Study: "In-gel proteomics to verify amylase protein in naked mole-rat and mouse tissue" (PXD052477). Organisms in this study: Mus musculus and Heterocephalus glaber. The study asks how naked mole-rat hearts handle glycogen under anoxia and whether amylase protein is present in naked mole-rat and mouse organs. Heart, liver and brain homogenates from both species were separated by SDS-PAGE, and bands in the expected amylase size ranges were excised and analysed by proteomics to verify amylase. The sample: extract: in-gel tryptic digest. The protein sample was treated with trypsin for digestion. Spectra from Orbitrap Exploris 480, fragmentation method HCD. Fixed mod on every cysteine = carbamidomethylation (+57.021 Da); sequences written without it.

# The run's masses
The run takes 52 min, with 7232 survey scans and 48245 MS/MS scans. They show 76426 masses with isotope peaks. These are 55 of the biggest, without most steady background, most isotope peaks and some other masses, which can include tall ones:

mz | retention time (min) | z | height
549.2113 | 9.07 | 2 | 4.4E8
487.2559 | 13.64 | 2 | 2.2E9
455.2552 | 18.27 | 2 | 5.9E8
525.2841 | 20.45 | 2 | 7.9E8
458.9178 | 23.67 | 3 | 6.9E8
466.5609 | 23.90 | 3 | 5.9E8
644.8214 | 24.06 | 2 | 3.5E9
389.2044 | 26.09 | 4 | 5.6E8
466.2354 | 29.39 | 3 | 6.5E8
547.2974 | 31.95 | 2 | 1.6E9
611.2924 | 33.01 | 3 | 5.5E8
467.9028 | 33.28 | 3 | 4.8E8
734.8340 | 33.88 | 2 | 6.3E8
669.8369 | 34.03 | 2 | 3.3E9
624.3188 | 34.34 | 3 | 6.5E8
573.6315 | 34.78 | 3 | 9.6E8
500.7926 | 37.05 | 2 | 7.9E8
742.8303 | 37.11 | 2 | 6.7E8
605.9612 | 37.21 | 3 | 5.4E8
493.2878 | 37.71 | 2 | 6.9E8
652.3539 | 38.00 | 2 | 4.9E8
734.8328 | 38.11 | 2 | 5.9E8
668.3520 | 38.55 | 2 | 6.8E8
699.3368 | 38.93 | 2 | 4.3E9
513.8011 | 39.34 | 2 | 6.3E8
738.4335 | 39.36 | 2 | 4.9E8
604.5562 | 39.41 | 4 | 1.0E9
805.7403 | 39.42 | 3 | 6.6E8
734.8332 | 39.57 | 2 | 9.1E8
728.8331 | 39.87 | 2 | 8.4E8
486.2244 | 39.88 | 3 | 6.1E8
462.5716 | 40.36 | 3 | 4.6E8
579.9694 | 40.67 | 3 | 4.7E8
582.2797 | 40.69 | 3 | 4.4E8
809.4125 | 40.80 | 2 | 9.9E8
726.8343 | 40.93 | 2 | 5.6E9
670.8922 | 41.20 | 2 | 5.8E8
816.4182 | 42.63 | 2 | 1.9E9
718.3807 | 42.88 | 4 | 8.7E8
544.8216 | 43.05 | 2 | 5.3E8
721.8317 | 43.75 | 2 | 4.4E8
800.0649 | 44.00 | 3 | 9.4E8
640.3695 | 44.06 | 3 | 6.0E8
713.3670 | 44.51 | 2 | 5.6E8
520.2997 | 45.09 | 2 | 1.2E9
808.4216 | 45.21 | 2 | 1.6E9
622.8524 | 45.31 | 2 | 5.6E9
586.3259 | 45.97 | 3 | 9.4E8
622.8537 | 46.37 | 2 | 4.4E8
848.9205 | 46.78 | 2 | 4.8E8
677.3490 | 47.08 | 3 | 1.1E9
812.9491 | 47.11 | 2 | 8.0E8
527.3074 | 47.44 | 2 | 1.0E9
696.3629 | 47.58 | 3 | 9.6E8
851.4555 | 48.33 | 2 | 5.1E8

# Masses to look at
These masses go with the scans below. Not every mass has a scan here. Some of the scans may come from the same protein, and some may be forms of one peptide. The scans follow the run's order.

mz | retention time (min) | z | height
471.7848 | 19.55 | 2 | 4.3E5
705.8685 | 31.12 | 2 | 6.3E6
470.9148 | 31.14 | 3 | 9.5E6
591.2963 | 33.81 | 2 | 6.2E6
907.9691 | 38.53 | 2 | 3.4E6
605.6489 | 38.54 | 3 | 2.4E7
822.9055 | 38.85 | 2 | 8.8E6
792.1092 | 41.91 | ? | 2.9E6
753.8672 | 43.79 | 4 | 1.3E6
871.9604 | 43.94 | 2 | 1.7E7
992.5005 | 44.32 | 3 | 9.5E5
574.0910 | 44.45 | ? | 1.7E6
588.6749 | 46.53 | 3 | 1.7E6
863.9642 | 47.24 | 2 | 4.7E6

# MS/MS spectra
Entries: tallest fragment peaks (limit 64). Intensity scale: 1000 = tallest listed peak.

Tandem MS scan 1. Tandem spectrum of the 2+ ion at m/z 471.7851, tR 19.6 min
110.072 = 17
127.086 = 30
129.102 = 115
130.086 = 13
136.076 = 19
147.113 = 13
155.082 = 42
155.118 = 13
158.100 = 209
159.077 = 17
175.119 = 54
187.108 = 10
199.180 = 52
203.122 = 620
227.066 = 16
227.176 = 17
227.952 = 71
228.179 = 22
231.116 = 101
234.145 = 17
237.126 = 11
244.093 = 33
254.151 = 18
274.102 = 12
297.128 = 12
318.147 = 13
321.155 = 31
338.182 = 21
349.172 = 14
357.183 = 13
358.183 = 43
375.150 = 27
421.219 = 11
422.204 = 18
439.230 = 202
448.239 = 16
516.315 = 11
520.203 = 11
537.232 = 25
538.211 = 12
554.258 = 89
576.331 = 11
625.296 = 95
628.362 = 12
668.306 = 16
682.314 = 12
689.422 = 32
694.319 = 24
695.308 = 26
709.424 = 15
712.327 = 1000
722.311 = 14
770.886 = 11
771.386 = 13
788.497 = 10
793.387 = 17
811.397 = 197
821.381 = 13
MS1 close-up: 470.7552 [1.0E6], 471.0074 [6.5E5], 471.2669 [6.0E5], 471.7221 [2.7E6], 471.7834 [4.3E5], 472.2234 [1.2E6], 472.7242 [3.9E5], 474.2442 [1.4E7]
ID: GPVIKVN(+0.98)SK [probable, 90%]
Fragment ions:
110.072 = 17 ?
127.086 = 30 a2
129.102 = 115 y1-H2O
130.086 = 13 y1-NH3
136.076 = 19 ?
147.113 = 13 y1
155.082 = 42 b2
155.118 = 13 ?
158.100 = 209 ?
159.077 = 17 ?
175.119 = 54 ?
187.108 = 10 ?
199.180 = 52 ?
203.122 = 620 ?
227.066 = 16 ?
227.176 = 17 ?
227.952 = 71 ?
228.179 = 22 ?
231.116 = 101 ?
234.145 = 17 y2
237.126 = 11 ?
244.093 = 33 ?
254.151 = 18 b3
274.102 = 12 ?
297.128 = 12 ?
318.147 = 13 ?
321.155 = 31 ?
338.182 = 21 ?
349.172 = 14 y3
357.183 = 13 ?
358.183 = 43 ?
375.150 = 27 ?
421.219 = 11 ?
422.204 = 18 ?
439.230 = 202 ?
448.239 = 16 y4
516.315 = 11 ?
520.203 = 11 ?
537.232 = 25 ?
538.211 = 12 ?
554.258 = 89 ?
576.331 = 11 y5
625.296 = 95 ?
628.362 = 12 ?
668.306 = 16 ?
682.314 = 12 ?
689.422 = 32 y6
694.319 = 24 ?
695.308 = 26 ?
709.424 = 15 b7
712.327 = 1000 ?
722.311 = 14 ?
770.886 = 11 ?
771.386 = 13 ?
788.497 = 10 y7
793.387 = 17 ?
811.397 = 197 ?
821.381 = 13 ?

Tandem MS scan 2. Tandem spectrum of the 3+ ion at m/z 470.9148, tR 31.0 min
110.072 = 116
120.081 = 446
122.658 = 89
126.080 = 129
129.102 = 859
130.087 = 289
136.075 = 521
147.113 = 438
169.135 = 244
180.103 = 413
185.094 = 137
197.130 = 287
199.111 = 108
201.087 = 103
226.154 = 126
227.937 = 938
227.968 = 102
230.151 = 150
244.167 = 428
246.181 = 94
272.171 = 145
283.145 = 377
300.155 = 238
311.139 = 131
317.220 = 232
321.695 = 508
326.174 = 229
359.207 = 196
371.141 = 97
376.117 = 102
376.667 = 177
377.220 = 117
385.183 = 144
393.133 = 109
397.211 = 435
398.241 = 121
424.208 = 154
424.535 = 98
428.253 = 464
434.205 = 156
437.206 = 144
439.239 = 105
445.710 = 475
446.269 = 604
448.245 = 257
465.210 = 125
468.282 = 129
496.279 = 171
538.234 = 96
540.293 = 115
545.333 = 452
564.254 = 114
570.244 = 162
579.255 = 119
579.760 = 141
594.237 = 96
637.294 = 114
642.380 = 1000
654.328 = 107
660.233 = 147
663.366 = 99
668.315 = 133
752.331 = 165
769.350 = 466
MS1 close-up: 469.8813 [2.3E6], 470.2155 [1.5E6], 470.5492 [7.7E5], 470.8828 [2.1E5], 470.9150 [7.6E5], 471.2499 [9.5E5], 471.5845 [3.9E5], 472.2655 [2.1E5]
ID: TKFYNDPVEAVK [secure, 99%]
Fragment ions:
110.072 = 116 ?
120.081 = 446 F immonium
122.658 = 89 ?
126.080 = 129 ?
129.102 = 859 y1-H2O
130.087 = 289 y1-NH3
136.075 = 521 Y immonium
147.113 = 438 y1
169.135 = 244 internal PV-CO
180.103 = 413 ?
185.094 = 137 ?
197.130 = 287 internal PV
199.111 = 108 ?
201.087 = 103 internal EA
226.154 = 126 ?
227.937 = 938 ?
227.968 = 102 ?
230.151 = 150 b2
244.167 = 428 ?
246.181 = 94 y2
272.171 = 145 ?
283.145 = 377 internal FY-CO
300.155 = 238 internal VEA
311.139 = 131 internal FY
317.220 = 232 y3
321.695 = 508 y6^2+
326.174 = 229 internal PVE
359.207 = 196 b3-H2O
371.141 = 97 ?
376.117 = 102 ?
376.667 = 177 b6-NH3^2+
377.220 = 117 b3
385.183 = 144 b6^2+
393.133 = 109 ?
397.211 = 435 internal PVEA
398.241 = 121 ?
424.208 = 154 ?
424.535 = 98 ?
428.253 = 464 y4-H2O
434.205 = 156 ?
437.206 = 144 ?
439.239 = 105 internal KFY
445.710 = 475 ?
446.269 = 604 y4
448.245 = 257 ?
465.210 = 125 ?
468.282 = 129 ?
496.279 = 171 internal PVEAV
538.234 = 96 ?
540.293 = 115 ?
545.333 = 452 y5
564.254 = 114 ?
570.244 = 162 ?
579.255 = 119 ?
579.760 = 141 ?
594.237 = 96 ?
637.294 = 114 b5-NH3
642.380 = 1000 y6
654.328 = 107 b5
660.233 = 147 ?
663.366 = 99 ?
668.315 = 133 ?
752.331 = 165 b6-NH3
769.350 = 466 b6

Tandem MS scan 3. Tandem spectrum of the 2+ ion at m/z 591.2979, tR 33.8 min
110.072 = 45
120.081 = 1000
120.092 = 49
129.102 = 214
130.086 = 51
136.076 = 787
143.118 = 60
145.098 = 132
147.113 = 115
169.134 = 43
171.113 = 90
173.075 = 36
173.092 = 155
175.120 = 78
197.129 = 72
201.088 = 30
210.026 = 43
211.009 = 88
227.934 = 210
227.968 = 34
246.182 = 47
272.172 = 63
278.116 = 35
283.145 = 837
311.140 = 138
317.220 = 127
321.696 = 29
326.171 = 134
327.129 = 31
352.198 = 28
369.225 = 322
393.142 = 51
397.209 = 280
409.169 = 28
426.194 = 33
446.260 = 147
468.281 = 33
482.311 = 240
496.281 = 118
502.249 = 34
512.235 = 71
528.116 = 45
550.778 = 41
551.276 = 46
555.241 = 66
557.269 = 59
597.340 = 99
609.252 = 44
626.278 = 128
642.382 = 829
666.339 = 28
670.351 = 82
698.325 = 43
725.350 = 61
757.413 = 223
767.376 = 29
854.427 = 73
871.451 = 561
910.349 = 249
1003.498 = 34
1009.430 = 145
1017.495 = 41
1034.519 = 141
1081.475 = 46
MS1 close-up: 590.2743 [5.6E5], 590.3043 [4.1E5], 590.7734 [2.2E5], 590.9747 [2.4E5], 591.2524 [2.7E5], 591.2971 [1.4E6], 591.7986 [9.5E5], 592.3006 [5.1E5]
Compared with scan 2, the neutral mass is about 229.14 Da lighter. Shared peaks include scan 2's y1, y2, y3, y4, y6 and y6^2+.
ID: FYNDPVEAVK [secure, 99%]
Fragment ions:
110.072 = 45 ?
120.081 = 1000 F immonium
120.092 = 49 ?
129.102 = 214 y1-H2O
130.086 = 51 y1-NH3
136.076 = 787 Y immonium
143.118 = 60 internal AV-CO
145.098 = 132 ?
147.113 = 115 y1
169.134 = 43 internal PV-CO
171.113 = 90 internal AV
173.075 = 36 ?
173.092 = 155 internal EA-CO
175.120 = 78 ?
197.129 = 72 internal PV
201.088 = 30 internal EA
210.026 = 43 ?
211.009 = 88 ?
227.934 = 210 ?
227.968 = 34 ?
246.182 = 47 y2
272.172 = 63 ?
278.116 = 35 internal YN
283.145 = 837 a2
311.140 = 138 b2
317.220 = 127 y3
321.696 = 29 y6^2+
326.171 = 134 internal PVE
327.129 = 31 internal NDP
352.198 = 28 ?
369.225 = 322 ?
393.142 = 51 internal YND
397.209 = 280 internal PVEA
409.169 = 28 ?
426.194 = 33 ?
446.260 = 147 y4
468.281 = 33 ?
482.311 = 240 ?
496.281 = 118 internal PVEAV
502.249 = 34 ?
512.235 = 71 ?
528.116 = 45 ?
550.778 = 41 ?
551.276 = 46 ?
555.241 = 66 ?
557.269 = 59 ?
597.340 = 99 ?
609.252 = 44 ?
626.278 = 128 ?
642.382 = 829 y6
666.339 = 28 ?
670.351 = 82 ?
698.325 = 43 ?
725.350 = 61 ?
757.413 = 223 y7
767.376 = 29 ?
854.427 = 73 y8-NH3
871.451 = 561 y8
910.349 = 249 ?
1003.498 = 34 ?
1009.430 = 145 ?
1017.495 = 41 y9-NH3
1034.519 = 141 y9
1081.475 = 46 ?

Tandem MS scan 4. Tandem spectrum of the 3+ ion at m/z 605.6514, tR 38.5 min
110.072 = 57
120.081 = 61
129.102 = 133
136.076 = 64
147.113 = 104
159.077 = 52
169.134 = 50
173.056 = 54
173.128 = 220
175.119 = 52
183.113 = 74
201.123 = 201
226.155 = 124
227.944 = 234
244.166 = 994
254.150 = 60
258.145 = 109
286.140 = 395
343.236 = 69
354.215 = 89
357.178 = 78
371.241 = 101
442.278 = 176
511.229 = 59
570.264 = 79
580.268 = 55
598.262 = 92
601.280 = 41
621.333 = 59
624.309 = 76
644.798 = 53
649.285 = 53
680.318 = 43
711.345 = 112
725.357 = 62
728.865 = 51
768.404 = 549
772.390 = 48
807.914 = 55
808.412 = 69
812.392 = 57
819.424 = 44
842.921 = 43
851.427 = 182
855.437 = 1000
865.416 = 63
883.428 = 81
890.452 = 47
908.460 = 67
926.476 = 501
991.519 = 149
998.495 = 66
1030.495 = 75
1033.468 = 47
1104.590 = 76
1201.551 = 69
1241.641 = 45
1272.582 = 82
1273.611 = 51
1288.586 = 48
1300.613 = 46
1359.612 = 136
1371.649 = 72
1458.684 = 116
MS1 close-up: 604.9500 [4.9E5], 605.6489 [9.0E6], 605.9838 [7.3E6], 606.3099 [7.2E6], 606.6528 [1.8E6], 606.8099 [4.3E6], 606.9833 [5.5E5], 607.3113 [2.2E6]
ID: ISASSQHLTAFEEAVPK [secure, 99%]
Fragment ions:
110.072 = 57 H immonium
120.081 = 61 F immonium
129.102 = 133 y1-H2O
136.076 = 64 ?
147.113 = 104 y1
159.077 = 52 ?
169.134 = 50 ?
173.056 = 54 ?
173.128 = 220 a2
175.119 = 52 ?
183.113 = 74 b2-H2O
201.123 = 201 b2
226.155 = 124 y2-H2O
227.944 = 234 ?
244.166 = 994 y2
254.150 = 60 b3-H2O
258.145 = 109 ?
286.140 = 395 ?
343.236 = 69 y3
354.215 = 89 ?
357.178 = 78 ?
371.241 = 101 ?
442.278 = 176 ?
511.229 = 59 ?
570.264 = 79 ?
580.268 = 55 ?
598.262 = 92 ?
601.280 = 41 ?
621.333 = 59 y11^2+
624.309 = 76 ?
644.798 = 53 ?
649.285 = 53 ?
680.318 = 43 ?
711.345 = 112 b7
725.357 = 62 ?
728.865 = 51 y13^2+
768.404 = 549 ?
772.390 = 48 y14^2+
807.914 = 55 y15^2+
808.412 = 69 y15^2+ isotope
812.392 = 57 ?
819.424 = 44 y7
842.921 = 43 y16-NH3^2+
851.427 = 182 y16^2+
855.437 = 1000 ?
865.416 = 63 ?
883.428 = 81 ?
890.452 = 47 y8
908.460 = 67 b9-NH3
926.476 = 501 ?
991.519 = 149 y9
998.495 = 66 ?
1030.495 = 75 ?
1033.468 = 47 ?
1104.590 = 76 y10
1201.551 = 69 ?
1241.641 = 45 y11
1272.582 = 82 ?
1273.611 = 51 ?
1288.586 = 48 ?
1300.613 = 46 ?
1359.612 = 136 ?
1371.649 = 72 ?
1458.684 = 116 ?

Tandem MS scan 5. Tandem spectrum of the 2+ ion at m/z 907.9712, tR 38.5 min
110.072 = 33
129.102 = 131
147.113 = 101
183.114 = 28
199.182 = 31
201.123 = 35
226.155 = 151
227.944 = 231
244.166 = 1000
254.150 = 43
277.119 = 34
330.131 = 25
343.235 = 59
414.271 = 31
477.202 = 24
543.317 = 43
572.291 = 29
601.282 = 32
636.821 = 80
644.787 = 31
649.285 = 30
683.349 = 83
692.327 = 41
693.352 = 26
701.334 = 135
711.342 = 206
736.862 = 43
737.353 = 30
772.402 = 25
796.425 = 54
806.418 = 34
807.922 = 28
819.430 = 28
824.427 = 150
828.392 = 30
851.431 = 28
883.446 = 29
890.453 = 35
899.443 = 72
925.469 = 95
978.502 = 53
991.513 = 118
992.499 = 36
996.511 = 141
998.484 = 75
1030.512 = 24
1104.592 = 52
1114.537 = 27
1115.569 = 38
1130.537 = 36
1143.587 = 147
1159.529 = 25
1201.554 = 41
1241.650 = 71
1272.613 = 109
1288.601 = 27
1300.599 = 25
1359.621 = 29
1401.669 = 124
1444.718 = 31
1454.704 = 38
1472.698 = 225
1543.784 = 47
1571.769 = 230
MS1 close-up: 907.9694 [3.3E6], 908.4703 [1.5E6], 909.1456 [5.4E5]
Same neutral mass as scan 4, in a different charge state and at about the same time. Recurring here: that scan's y7, y8, y9, y10, y11, y14^2+, y15^2+ and y16^2+.
ID: ISASSQHLTAFEEAVPK [secure, 99%]
Fragment ions:
110.072 = 33 H immonium
129.102 = 131 y1-H2O
147.113 = 101 y1
183.114 = 28 b2-H2O
199.182 = 31 ?
201.123 = 35 b2
226.155 = 151 y2-H2O
227.944 = 231 ?
244.166 = 1000 y2
254.150 = 43 b3-H2O
277.119 = 34 internal FE
330.131 = 25 internal EEA
343.235 = 59 y3
414.271 = 31 y4
477.202 = 24 internal AFEE
543.317 = 43 y5
572.291 = 29 b11^2+
601.282 = 32 ?
636.821 = 80 b12^2+
644.787 = 31 ?
649.285 = 30 ?
683.349 = 83 a7
692.327 = 41 b13-H2O^2+
693.352 = 26 ?
701.334 = 135 b13^2+
711.342 = 206 b7
736.862 = 43 b14^2+
737.353 = 30 ?
772.402 = 25 y14^2+
796.425 = 54 ?
806.418 = 34 b8-H2O
807.922 = 28 y15^2+
819.430 = 28 y7
824.427 = 150 b8
828.392 = 30 ?
851.431 = 28 y16^2+
883.446 = 29 ?
890.453 = 35 y8
899.443 = 72 precursor-NH3^2+
925.469 = 95 b9
978.502 = 53 b10-H2O
991.513 = 118 y9
992.499 = 36 ?
996.511 = 141 b10
998.484 = 75 ?
1030.512 = 24 ?
1104.592 = 52 y10
1114.537 = 27 ?
1115.569 = 38 ?
1130.537 = 36 ?
1143.587 = 147 b11
1159.529 = 25 ?
1201.554 = 41 ?
1241.650 = 71 y11
1272.613 = 109 b12
1288.601 = 27 ?
1300.599 = 25 ?
1359.621 = 29 ?
1401.669 = 124 b13
1444.718 = 31 ?
1454.704 = 38 b14-H2O
1472.698 = 225 b14
1543.784 = 47 y14
1571.769 = 230 b15

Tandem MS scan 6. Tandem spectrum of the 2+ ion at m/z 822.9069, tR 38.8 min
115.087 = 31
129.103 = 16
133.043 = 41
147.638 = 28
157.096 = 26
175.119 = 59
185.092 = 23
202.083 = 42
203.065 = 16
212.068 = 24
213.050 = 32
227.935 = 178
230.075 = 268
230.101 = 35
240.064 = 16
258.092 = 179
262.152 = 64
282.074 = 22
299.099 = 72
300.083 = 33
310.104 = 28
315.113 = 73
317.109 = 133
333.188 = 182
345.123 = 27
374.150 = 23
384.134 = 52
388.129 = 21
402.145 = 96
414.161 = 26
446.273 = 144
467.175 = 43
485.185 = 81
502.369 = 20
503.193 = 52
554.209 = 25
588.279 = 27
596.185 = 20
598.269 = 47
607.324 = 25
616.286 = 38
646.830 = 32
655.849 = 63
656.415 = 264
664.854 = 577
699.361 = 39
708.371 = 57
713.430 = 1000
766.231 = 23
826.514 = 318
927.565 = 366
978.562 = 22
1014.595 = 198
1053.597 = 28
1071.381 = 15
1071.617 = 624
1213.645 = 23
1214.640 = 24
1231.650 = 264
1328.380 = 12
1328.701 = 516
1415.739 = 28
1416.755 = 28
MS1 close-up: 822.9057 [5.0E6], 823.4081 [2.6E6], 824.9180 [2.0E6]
ID: NDSPCGSTIGPILASR [secure, 99%]
Fragment ions:
115.087 = 31 ?
129.103 = 16 ?
133.043 = 41 C(cam) immonium
147.638 = 28 ?
157.096 = 26 internal SP-CO
175.119 = 59 y1
185.092 = 23 internal SP
202.083 = 42 a2
203.065 = 16 internal DS
212.068 = 24 b2-H2O
213.050 = 32 b2-NH3
227.935 = 178 ?
230.075 = 268 b2
230.101 = 35 ?
240.064 = 16 ?
258.092 = 179 internal PC
262.152 = 64 y2
282.074 = 22 ?
299.099 = 72 b3-H2O
300.083 = 33 b3-NH3
310.104 = 28 ?
315.113 = 73 internal PCG
317.109 = 133 b3
333.188 = 182 y3
345.123 = 27 internal SPC
374.150 = 23 ?
384.134 = 52 ?
388.129 = 21 ?
402.145 = 96 internal SPCG
414.161 = 26 b4
446.273 = 144 y4
467.175 = 43 ?
485.185 = 81 ?
502.369 = 20 ?
503.193 = 52 internal PCGST
554.209 = 25 ?
588.279 = 27 ?
596.185 = 20 ?
598.269 = 47 ?
607.324 = 25 y12-H2O^2+
616.286 = 38 ?
646.830 = 32 ?
655.849 = 63 y13-H2O^2+
656.415 = 264 y6
664.854 = 577 y13^2+
699.361 = 39 y14-H2O^2+
708.371 = 57 y14^2+
713.430 = 1000 y7
766.231 = 23 ?
826.514 = 318 y8
927.565 = 366 y9
978.562 = 22 ?
1014.595 = 198 y10
1053.597 = 28 y11-H2O
1071.381 = 15 ?
1071.617 = 624 y11
1213.645 = 23 y12-H2O
1214.640 = 24 y12-H2O isotope
1231.650 = 264 y12
1328.380 = 12 ?
1328.701 = 516 y13
1415.739 = 28 y14
1416.755 = 28 y14 isotope

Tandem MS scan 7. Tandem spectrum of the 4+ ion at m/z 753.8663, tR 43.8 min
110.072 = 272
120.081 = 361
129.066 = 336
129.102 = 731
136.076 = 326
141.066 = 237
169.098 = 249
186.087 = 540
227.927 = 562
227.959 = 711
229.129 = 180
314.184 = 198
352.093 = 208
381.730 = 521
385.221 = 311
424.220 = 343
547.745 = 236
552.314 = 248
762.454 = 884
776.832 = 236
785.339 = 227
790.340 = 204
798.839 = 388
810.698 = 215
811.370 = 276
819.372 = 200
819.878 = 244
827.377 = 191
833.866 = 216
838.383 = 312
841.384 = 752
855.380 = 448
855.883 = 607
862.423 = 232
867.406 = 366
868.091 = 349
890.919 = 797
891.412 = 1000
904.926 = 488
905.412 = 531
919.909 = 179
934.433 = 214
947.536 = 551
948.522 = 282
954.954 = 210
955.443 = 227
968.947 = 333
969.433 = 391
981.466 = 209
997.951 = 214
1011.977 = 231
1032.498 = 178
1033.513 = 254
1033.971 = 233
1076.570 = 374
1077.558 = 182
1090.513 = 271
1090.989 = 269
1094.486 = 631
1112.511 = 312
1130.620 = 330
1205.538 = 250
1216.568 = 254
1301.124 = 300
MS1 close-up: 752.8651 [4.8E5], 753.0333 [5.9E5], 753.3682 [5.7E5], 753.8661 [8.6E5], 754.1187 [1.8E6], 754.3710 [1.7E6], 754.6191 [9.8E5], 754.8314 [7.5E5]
ID: AGGAGVPAFYTSTGYGTLVQEGGAPIKYNK plus a calcium ion in place of two protons (+37.947 Da), site not determined [uncertain, 40%]
Fragment ions:
110.072 = 272 ?
120.081 = 361 F immonium
129.066 = 336 b2
129.102 = 731 y1-H2O
136.076 = 326 Y immonium
141.066 = 237 ?
169.098 = 249 ?
186.087 = 540 b3
227.927 = 562 ?
227.959 = 711 ?
229.129 = 180 ?
314.184 = 198 ?
352.093 = 208 ?
381.730 = 521 y6^2+
385.221 = 311 ?
424.220 = 343 y3
547.745 = 236 ?
552.314 = 248 y4
762.454 = 884 y6
776.832 = 236 ?
785.339 = 227 ?
790.340 = 204 ?
798.839 = 388 ?
810.698 = 215 ?
811.370 = 276 ?
819.372 = 200 ?
819.878 = 244 ?
827.377 = 191 ?
833.866 = 216 ?
838.383 = 312 ?
841.384 = 752 ?
855.380 = 448 ?
855.883 = 607 ?
862.423 = 232 ?
867.406 = 366 y24^3+
868.091 = 349 ?
890.919 = 797 ?
891.412 = 1000 ?
904.926 = 488 ?
905.412 = 531 ?
919.909 = 179 ?
934.433 = 214 ?
947.536 = 551 y9
948.522 = 282 ?
954.954 = 210 ?
955.443 = 227 ?
968.947 = 333 ?
969.433 = 391 ?
981.466 = 209 ?
997.951 = 214 ?
1011.977 = 231 ?
1032.498 = 178 ?
1033.513 = 254 ?
1033.971 = 233 ?
1076.570 = 374 ?
1077.558 = 182 ?
1090.513 = 271 ?
1090.989 = 269 ?
1094.486 = 631 ?
1112.511 = 312 ?
1130.620 = 330 ?
1205.538 = 250 ?
1216.568 = 254 y22^2+
1301.124 = 300 ?

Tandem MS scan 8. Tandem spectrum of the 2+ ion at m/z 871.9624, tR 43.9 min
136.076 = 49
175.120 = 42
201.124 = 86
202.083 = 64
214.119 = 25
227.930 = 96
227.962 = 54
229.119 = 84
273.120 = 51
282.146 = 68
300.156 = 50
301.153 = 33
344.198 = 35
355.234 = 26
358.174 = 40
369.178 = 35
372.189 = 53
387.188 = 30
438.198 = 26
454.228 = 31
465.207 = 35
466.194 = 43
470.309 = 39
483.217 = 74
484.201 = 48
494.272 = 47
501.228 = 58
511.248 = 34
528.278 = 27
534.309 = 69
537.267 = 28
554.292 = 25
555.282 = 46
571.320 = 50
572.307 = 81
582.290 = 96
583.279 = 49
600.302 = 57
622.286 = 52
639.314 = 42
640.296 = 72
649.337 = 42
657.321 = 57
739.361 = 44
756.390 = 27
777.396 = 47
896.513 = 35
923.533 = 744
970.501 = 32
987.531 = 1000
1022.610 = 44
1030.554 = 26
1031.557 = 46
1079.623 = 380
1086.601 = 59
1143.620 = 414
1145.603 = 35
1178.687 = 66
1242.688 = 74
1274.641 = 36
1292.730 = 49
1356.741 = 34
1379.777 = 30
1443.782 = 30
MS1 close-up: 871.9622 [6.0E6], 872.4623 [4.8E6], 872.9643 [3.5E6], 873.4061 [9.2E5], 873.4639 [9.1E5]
ID: EVASNVGVPLQDLM(+15.99)VR [secure, 99%]
Fragment ions:
136.076 = 49 ?
175.120 = 42 y1
201.124 = 86 a2
202.083 = 64 internal SN
214.119 = 25 internal NV
227.930 = 96 ?
227.962 = 54 ?
229.119 = 84 b2
273.120 = 51 internal ASN
282.146 = 68 b3-H2O
300.156 = 50 b3
301.153 = 33 internal SNV
344.198 = 35 ?
355.234 = 26 ?
358.174 = 40 internal SNVG
369.178 = 35 b4-H2O
372.189 = 53 internal VASN
387.188 = 30 b4
438.198 = 26 ?
454.228 = 31 internal PLQD
465.207 = 35 ?
466.194 = 43 ?
470.309 = 39 y4-CH4SO
483.217 = 74 b5-H2O
484.201 = 48 b5-NH3
494.272 = 47 y8^2+
501.228 = 58 b5
511.248 = 34 ?
528.278 = 27 ?
534.309 = 69 y4
537.267 = 28 ?
554.292 = 25 ?
555.282 = 46 ?
571.320 = 50 ?
572.307 = 81 a6
582.290 = 96 b6-H2O
583.279 = 49 b6-NH3
600.302 = 57 b6
622.286 = 52 ?
639.314 = 42 b7-H2O
640.296 = 72 b7-NH3
649.337 = 42 y5
657.321 = 57 b7
739.361 = 44 b8-NH3
756.390 = 27 b8
777.396 = 47 y6
896.513 = 35 ?
923.533 = 744 y8-CH4SO
970.501 = 32 y8-NH3
987.531 = 1000 y8
1022.610 = 44 ?
1030.554 = 26 ?
1031.557 = 46 ?
1079.623 = 380 y10-CH4SO
1086.601 = 59 y9
1143.620 = 414 y10
1145.603 = 35 ?
1178.687 = 66 y11-CH4SO
1242.688 = 74 y11
1274.641 = 36 ?
1292.730 = 49 y12-CH4SO
1356.741 = 34 y12
1379.777 = 30 ?
1443.782 = 30 y13

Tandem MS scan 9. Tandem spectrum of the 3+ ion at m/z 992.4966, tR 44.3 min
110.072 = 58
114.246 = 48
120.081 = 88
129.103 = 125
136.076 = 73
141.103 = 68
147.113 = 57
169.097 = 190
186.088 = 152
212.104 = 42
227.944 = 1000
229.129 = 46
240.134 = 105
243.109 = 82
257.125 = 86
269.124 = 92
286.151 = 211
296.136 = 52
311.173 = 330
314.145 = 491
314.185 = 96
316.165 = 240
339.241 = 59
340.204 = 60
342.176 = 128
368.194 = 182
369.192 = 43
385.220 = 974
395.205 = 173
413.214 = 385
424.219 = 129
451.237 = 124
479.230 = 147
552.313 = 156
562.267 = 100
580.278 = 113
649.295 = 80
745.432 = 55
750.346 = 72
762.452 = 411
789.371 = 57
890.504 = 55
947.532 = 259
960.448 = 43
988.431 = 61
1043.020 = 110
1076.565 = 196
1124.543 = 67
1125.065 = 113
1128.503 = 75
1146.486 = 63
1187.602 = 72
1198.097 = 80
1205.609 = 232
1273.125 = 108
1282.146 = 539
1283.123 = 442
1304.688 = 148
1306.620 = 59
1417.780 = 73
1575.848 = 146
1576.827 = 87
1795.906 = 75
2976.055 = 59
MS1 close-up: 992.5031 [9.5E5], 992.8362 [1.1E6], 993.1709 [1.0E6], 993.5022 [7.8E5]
ID: AGGAGVPAFYTSTGYGTLVQ(+0.98)EGGAPIKYNK [secure, 99%]
Fragment ions:
110.072 = 58 ?
114.246 = 48 ?
120.081 = 88 F immonium
129.103 = 125 y1-H2O
136.076 = 73 Y immonium
141.103 = 68 internal PA-CO
147.113 = 57 y1
169.097 = 190 internal PA
186.088 = 152 b3
212.104 = 42 ?
227.944 = 1000 ?
229.129 = 46 a4
240.134 = 105 ?
243.109 = 82 internal GGAG
257.125 = 86 b4
269.124 = 92 ?
286.151 = 211 a5
296.136 = 52 b5-H2O
311.173 = 330 ?
314.145 = 491 b5
314.185 = 96 ?
316.165 = 240 internal PAF
339.241 = 59 internal PIK
340.204 = 60 ?
342.176 = 128 ?
368.194 = 182 ?
369.192 = 43 ?
385.220 = 974 a6
395.205 = 173 b6-H2O
413.214 = 385 b6
424.219 = 129 y3
451.237 = 124 ?
479.230 = 147 internal PAFY
552.313 = 156 y4
562.267 = 100 ?
580.278 = 113 internal PAFYT
649.295 = 80 ?
745.432 = 55 y6-NH3
750.346 = 72 ?
762.452 = 411 y6
789.371 = 57 ?
890.504 = 55 y8
947.532 = 259 y9
960.448 = 43 ?
988.431 = 61 ?
1043.020 = 110 y20^2+
1076.565 = 196 y10
1124.543 = 67 y21^2+
1125.065 = 113 ?
1128.503 = 75 ?
1146.486 = 63 ?
1187.602 = 72 y11-H2O
1198.097 = 80 y22^2+
1205.609 = 232 y11
1273.125 = 108 y24-H2O^2+
1282.146 = 539 y24^2+
1283.123 = 442 ?
1304.688 = 148 y12
1306.620 = 59 ?
1417.780 = 73 y13
1575.848 = 146 y15
1576.827 = 87 ?
1795.906 = 75 y17
2976.055 = 59 ?

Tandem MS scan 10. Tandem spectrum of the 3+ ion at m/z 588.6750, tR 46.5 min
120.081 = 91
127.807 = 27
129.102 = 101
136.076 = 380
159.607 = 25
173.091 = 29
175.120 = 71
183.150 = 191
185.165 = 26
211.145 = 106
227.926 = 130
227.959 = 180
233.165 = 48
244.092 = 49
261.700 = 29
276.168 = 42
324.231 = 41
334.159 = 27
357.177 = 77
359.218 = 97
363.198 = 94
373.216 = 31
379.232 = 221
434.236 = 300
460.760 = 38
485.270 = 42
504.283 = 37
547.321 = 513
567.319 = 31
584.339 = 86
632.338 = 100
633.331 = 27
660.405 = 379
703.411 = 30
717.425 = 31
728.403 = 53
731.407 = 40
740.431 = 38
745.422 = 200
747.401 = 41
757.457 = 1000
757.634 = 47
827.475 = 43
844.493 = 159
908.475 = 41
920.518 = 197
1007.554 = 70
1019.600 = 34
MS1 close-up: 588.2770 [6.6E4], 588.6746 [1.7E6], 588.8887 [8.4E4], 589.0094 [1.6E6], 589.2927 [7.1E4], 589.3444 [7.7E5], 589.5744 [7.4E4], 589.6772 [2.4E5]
ID: LFKDQLVYPLLASTR [secure, 99%]
Fragment ions:
120.081 = 91 F immonium
127.807 = 27 ?
129.102 = 101 ?
136.076 = 380 Y immonium
159.607 = 25 ?
173.091 = 29 ?
175.120 = 71 y1
183.150 = 191 internal PL-CO
185.165 = 26 ?
211.145 = 106 internal PL
227.926 = 130 ?
227.959 = 180 ?
233.165 = 48 a2
244.092 = 49 internal DQ
261.700 = 29 ?
276.168 = 42 y2
324.231 = 41 internal PLL
334.159 = 27 ?
357.177 = 77 internal DQL
359.218 = 97 ?
363.198 = 94 y3
373.216 = 31 b6^2+
379.232 = 221 y7^2+
434.236 = 300 y4
460.760 = 38 y8^2+
485.270 = 42 internal KDQL
504.283 = 37 b4
547.321 = 513 y5
567.319 = 31 ?
584.339 = 86 ?
632.338 = 100 b5
633.331 = 27 ?
660.405 = 379 y6
703.411 = 30 ?
717.425 = 31 a6
728.403 = 53 b6-NH3
731.407 = 40 ?
740.431 = 38 y7-NH3
745.422 = 200 b6
747.401 = 41 ?
757.457 = 1000 y7
757.634 = 47 ?
827.475 = 43 b7-NH3
844.493 = 159 b7
908.475 = 41 ?
920.518 = 197 y8
1007.554 = 70 b8
1019.600 = 34 y9

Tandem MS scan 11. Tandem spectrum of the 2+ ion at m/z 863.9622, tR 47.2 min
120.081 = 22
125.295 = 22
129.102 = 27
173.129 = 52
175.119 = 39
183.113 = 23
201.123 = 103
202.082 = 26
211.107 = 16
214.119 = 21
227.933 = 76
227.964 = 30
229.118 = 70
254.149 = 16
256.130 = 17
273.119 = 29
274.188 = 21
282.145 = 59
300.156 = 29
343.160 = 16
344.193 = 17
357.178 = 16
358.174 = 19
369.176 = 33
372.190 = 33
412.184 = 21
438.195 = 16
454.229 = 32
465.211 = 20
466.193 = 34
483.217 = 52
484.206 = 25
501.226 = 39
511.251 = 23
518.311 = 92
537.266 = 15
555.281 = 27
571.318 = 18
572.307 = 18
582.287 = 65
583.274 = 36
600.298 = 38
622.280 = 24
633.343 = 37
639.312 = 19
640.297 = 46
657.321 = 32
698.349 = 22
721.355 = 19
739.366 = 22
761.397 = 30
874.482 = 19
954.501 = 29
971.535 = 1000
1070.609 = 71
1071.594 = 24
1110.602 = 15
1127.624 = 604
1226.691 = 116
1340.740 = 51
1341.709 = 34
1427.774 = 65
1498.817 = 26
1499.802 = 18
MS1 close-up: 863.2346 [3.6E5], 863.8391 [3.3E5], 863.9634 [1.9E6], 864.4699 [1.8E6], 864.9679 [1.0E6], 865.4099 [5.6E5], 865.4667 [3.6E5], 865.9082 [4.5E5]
Compared with scan 8, the neutral mass is about 16.00 Da lighter. The peaks in common include that scan's b2, b3, b5, b6, b7 and y1. Moved by the same mass: scan 8's y4 to 518.311, y5 to 633.343, y6 to 761.397, y8 to 971.535, y9 to 1070.609.
ID: EVASNVGVPLQDLMVR [secure, 99%]
Fragment ions:
120.081 = 22 ?
125.295 = 22 ?
129.102 = 27 ?
173.129 = 52 ?
175.119 = 39 y1
183.113 = 23 ?
201.123 = 103 a2
202.082 = 26 internal SN
211.107 = 16 b2-H2O
214.119 = 21 internal NV
227.933 = 76 ?
227.964 = 30 ?
229.118 = 70 b2
254.149 = 16 internal GVP
256.130 = 17 ?
273.119 = 29 internal ASN
274.188 = 21 y2
282.145 = 59 b3-H2O
300.156 = 29 b3
343.160 = 16 ?
344.193 = 17 ?
357.178 = 16 internal LQD
358.174 = 19 internal SNVG
369.176 = 33 b4-H2O
372.190 = 33 internal VASN
412.184 = 21 ?
438.195 = 16 ?
454.229 = 32 internal PLQD
465.211 = 20 ?
466.193 = 34 ?
483.217 = 52 b5-H2O
484.206 = 25 b5-NH3
501.226 = 39 b5
511.251 = 23 ?
518.311 = 92 y4
537.266 = 15 ?
555.281 = 27 ?
571.318 = 18 ?
572.307 = 18 a6
582.287 = 65 b6-H2O
583.274 = 36 b6-NH3
600.298 = 38 b6
622.280 = 24 ?
633.343 = 37 y5
639.312 = 19 b7-H2O
640.297 = 46 b7-NH3
657.321 = 32 b7
698.349 = 22 internal PLQDLM
721.355 = 19 ?
739.366 = 22 b8-NH3
761.397 = 30 y6
874.482 = 19 y7
954.501 = 29 y8-NH3
971.535 = 1000 y8
1070.609 = 71 y9
1071.594 = 24 ?
1110.602 = 15 y10-NH3
1127.624 = 604 y10
1226.691 = 116 y11
1340.740 = 51 y12
1341.709 = 34 ?
1427.774 = 65 y13
1498.817 = 26 y14
1499.802 = 18 ?

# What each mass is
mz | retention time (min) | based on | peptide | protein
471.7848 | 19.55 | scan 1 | GPVIKVN(+0.98)SK | DNPEP
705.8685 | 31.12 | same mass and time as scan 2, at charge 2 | TKFYNDPVEAVK | Succinyl-CoA:3-ketoacid-coenzyme A transferase (G5C4R0)
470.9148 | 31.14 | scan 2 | TKFYNDPVEAVK | Succinyl-CoA:3-ketoacid-coenzyme A transferase (G5C4R0)
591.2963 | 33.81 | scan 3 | FYNDPVEAVK | Succinyl-CoA:3-ketoacid-coenzyme A transferase (G5C4R0)
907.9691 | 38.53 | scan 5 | ISASSQHLTAFEEAVPK | DNPEP
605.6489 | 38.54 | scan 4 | ISASSQHLTAFEEAVPK | DNPEP
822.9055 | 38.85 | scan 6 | NDSPCGSTIGPILASR | DNPEP
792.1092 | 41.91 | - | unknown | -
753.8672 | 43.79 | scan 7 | AGGAGVPAFYTSTGYGTLVQEGGAPIKYNK with a calcium ion in place of two protons (+37.947 Da); the site is not settled (only a guess) | Succinyl-CoA:3-ketoacid-coenzyme A transferase (G5C4R0), if the peptide is right
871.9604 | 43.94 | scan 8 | EVASNVGVPLQDLM(+15.99)VR | DNPEP
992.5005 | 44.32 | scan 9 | AGGAGVPAFYTSTGYGTLVQ(+0.98)EGGAPIKYNK | Succinyl-CoA:3-ketoacid-coenzyme A transferase (G5C4R0)
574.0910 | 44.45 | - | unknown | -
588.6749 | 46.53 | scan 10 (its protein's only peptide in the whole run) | LFKDQLVYPLLASTR | Fbxo7 (rests on one peptide)
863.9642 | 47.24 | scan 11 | EVASNVGVPLQDLMVR | DNPEP

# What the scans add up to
- Scans 1, 4, 5, 6, 8 and 11: 4 peptides of Aspartyl aminopeptidase (DNPEP, G5AKJ4, Heterocephalus glaber). These scans cover residues 347-363, 394-402 and 417-448 of its 499 residues.
- Scans 2, 3 and 9: 3 peptides of Succinyl-CoA:3-ketoacid-coenzyme A transferase (GW7_19761, G5C4R0, Heterocephalus glaber). These scans cover residues 62-73 and 169-198 of its 542 residues. Scan 7 may belong here too.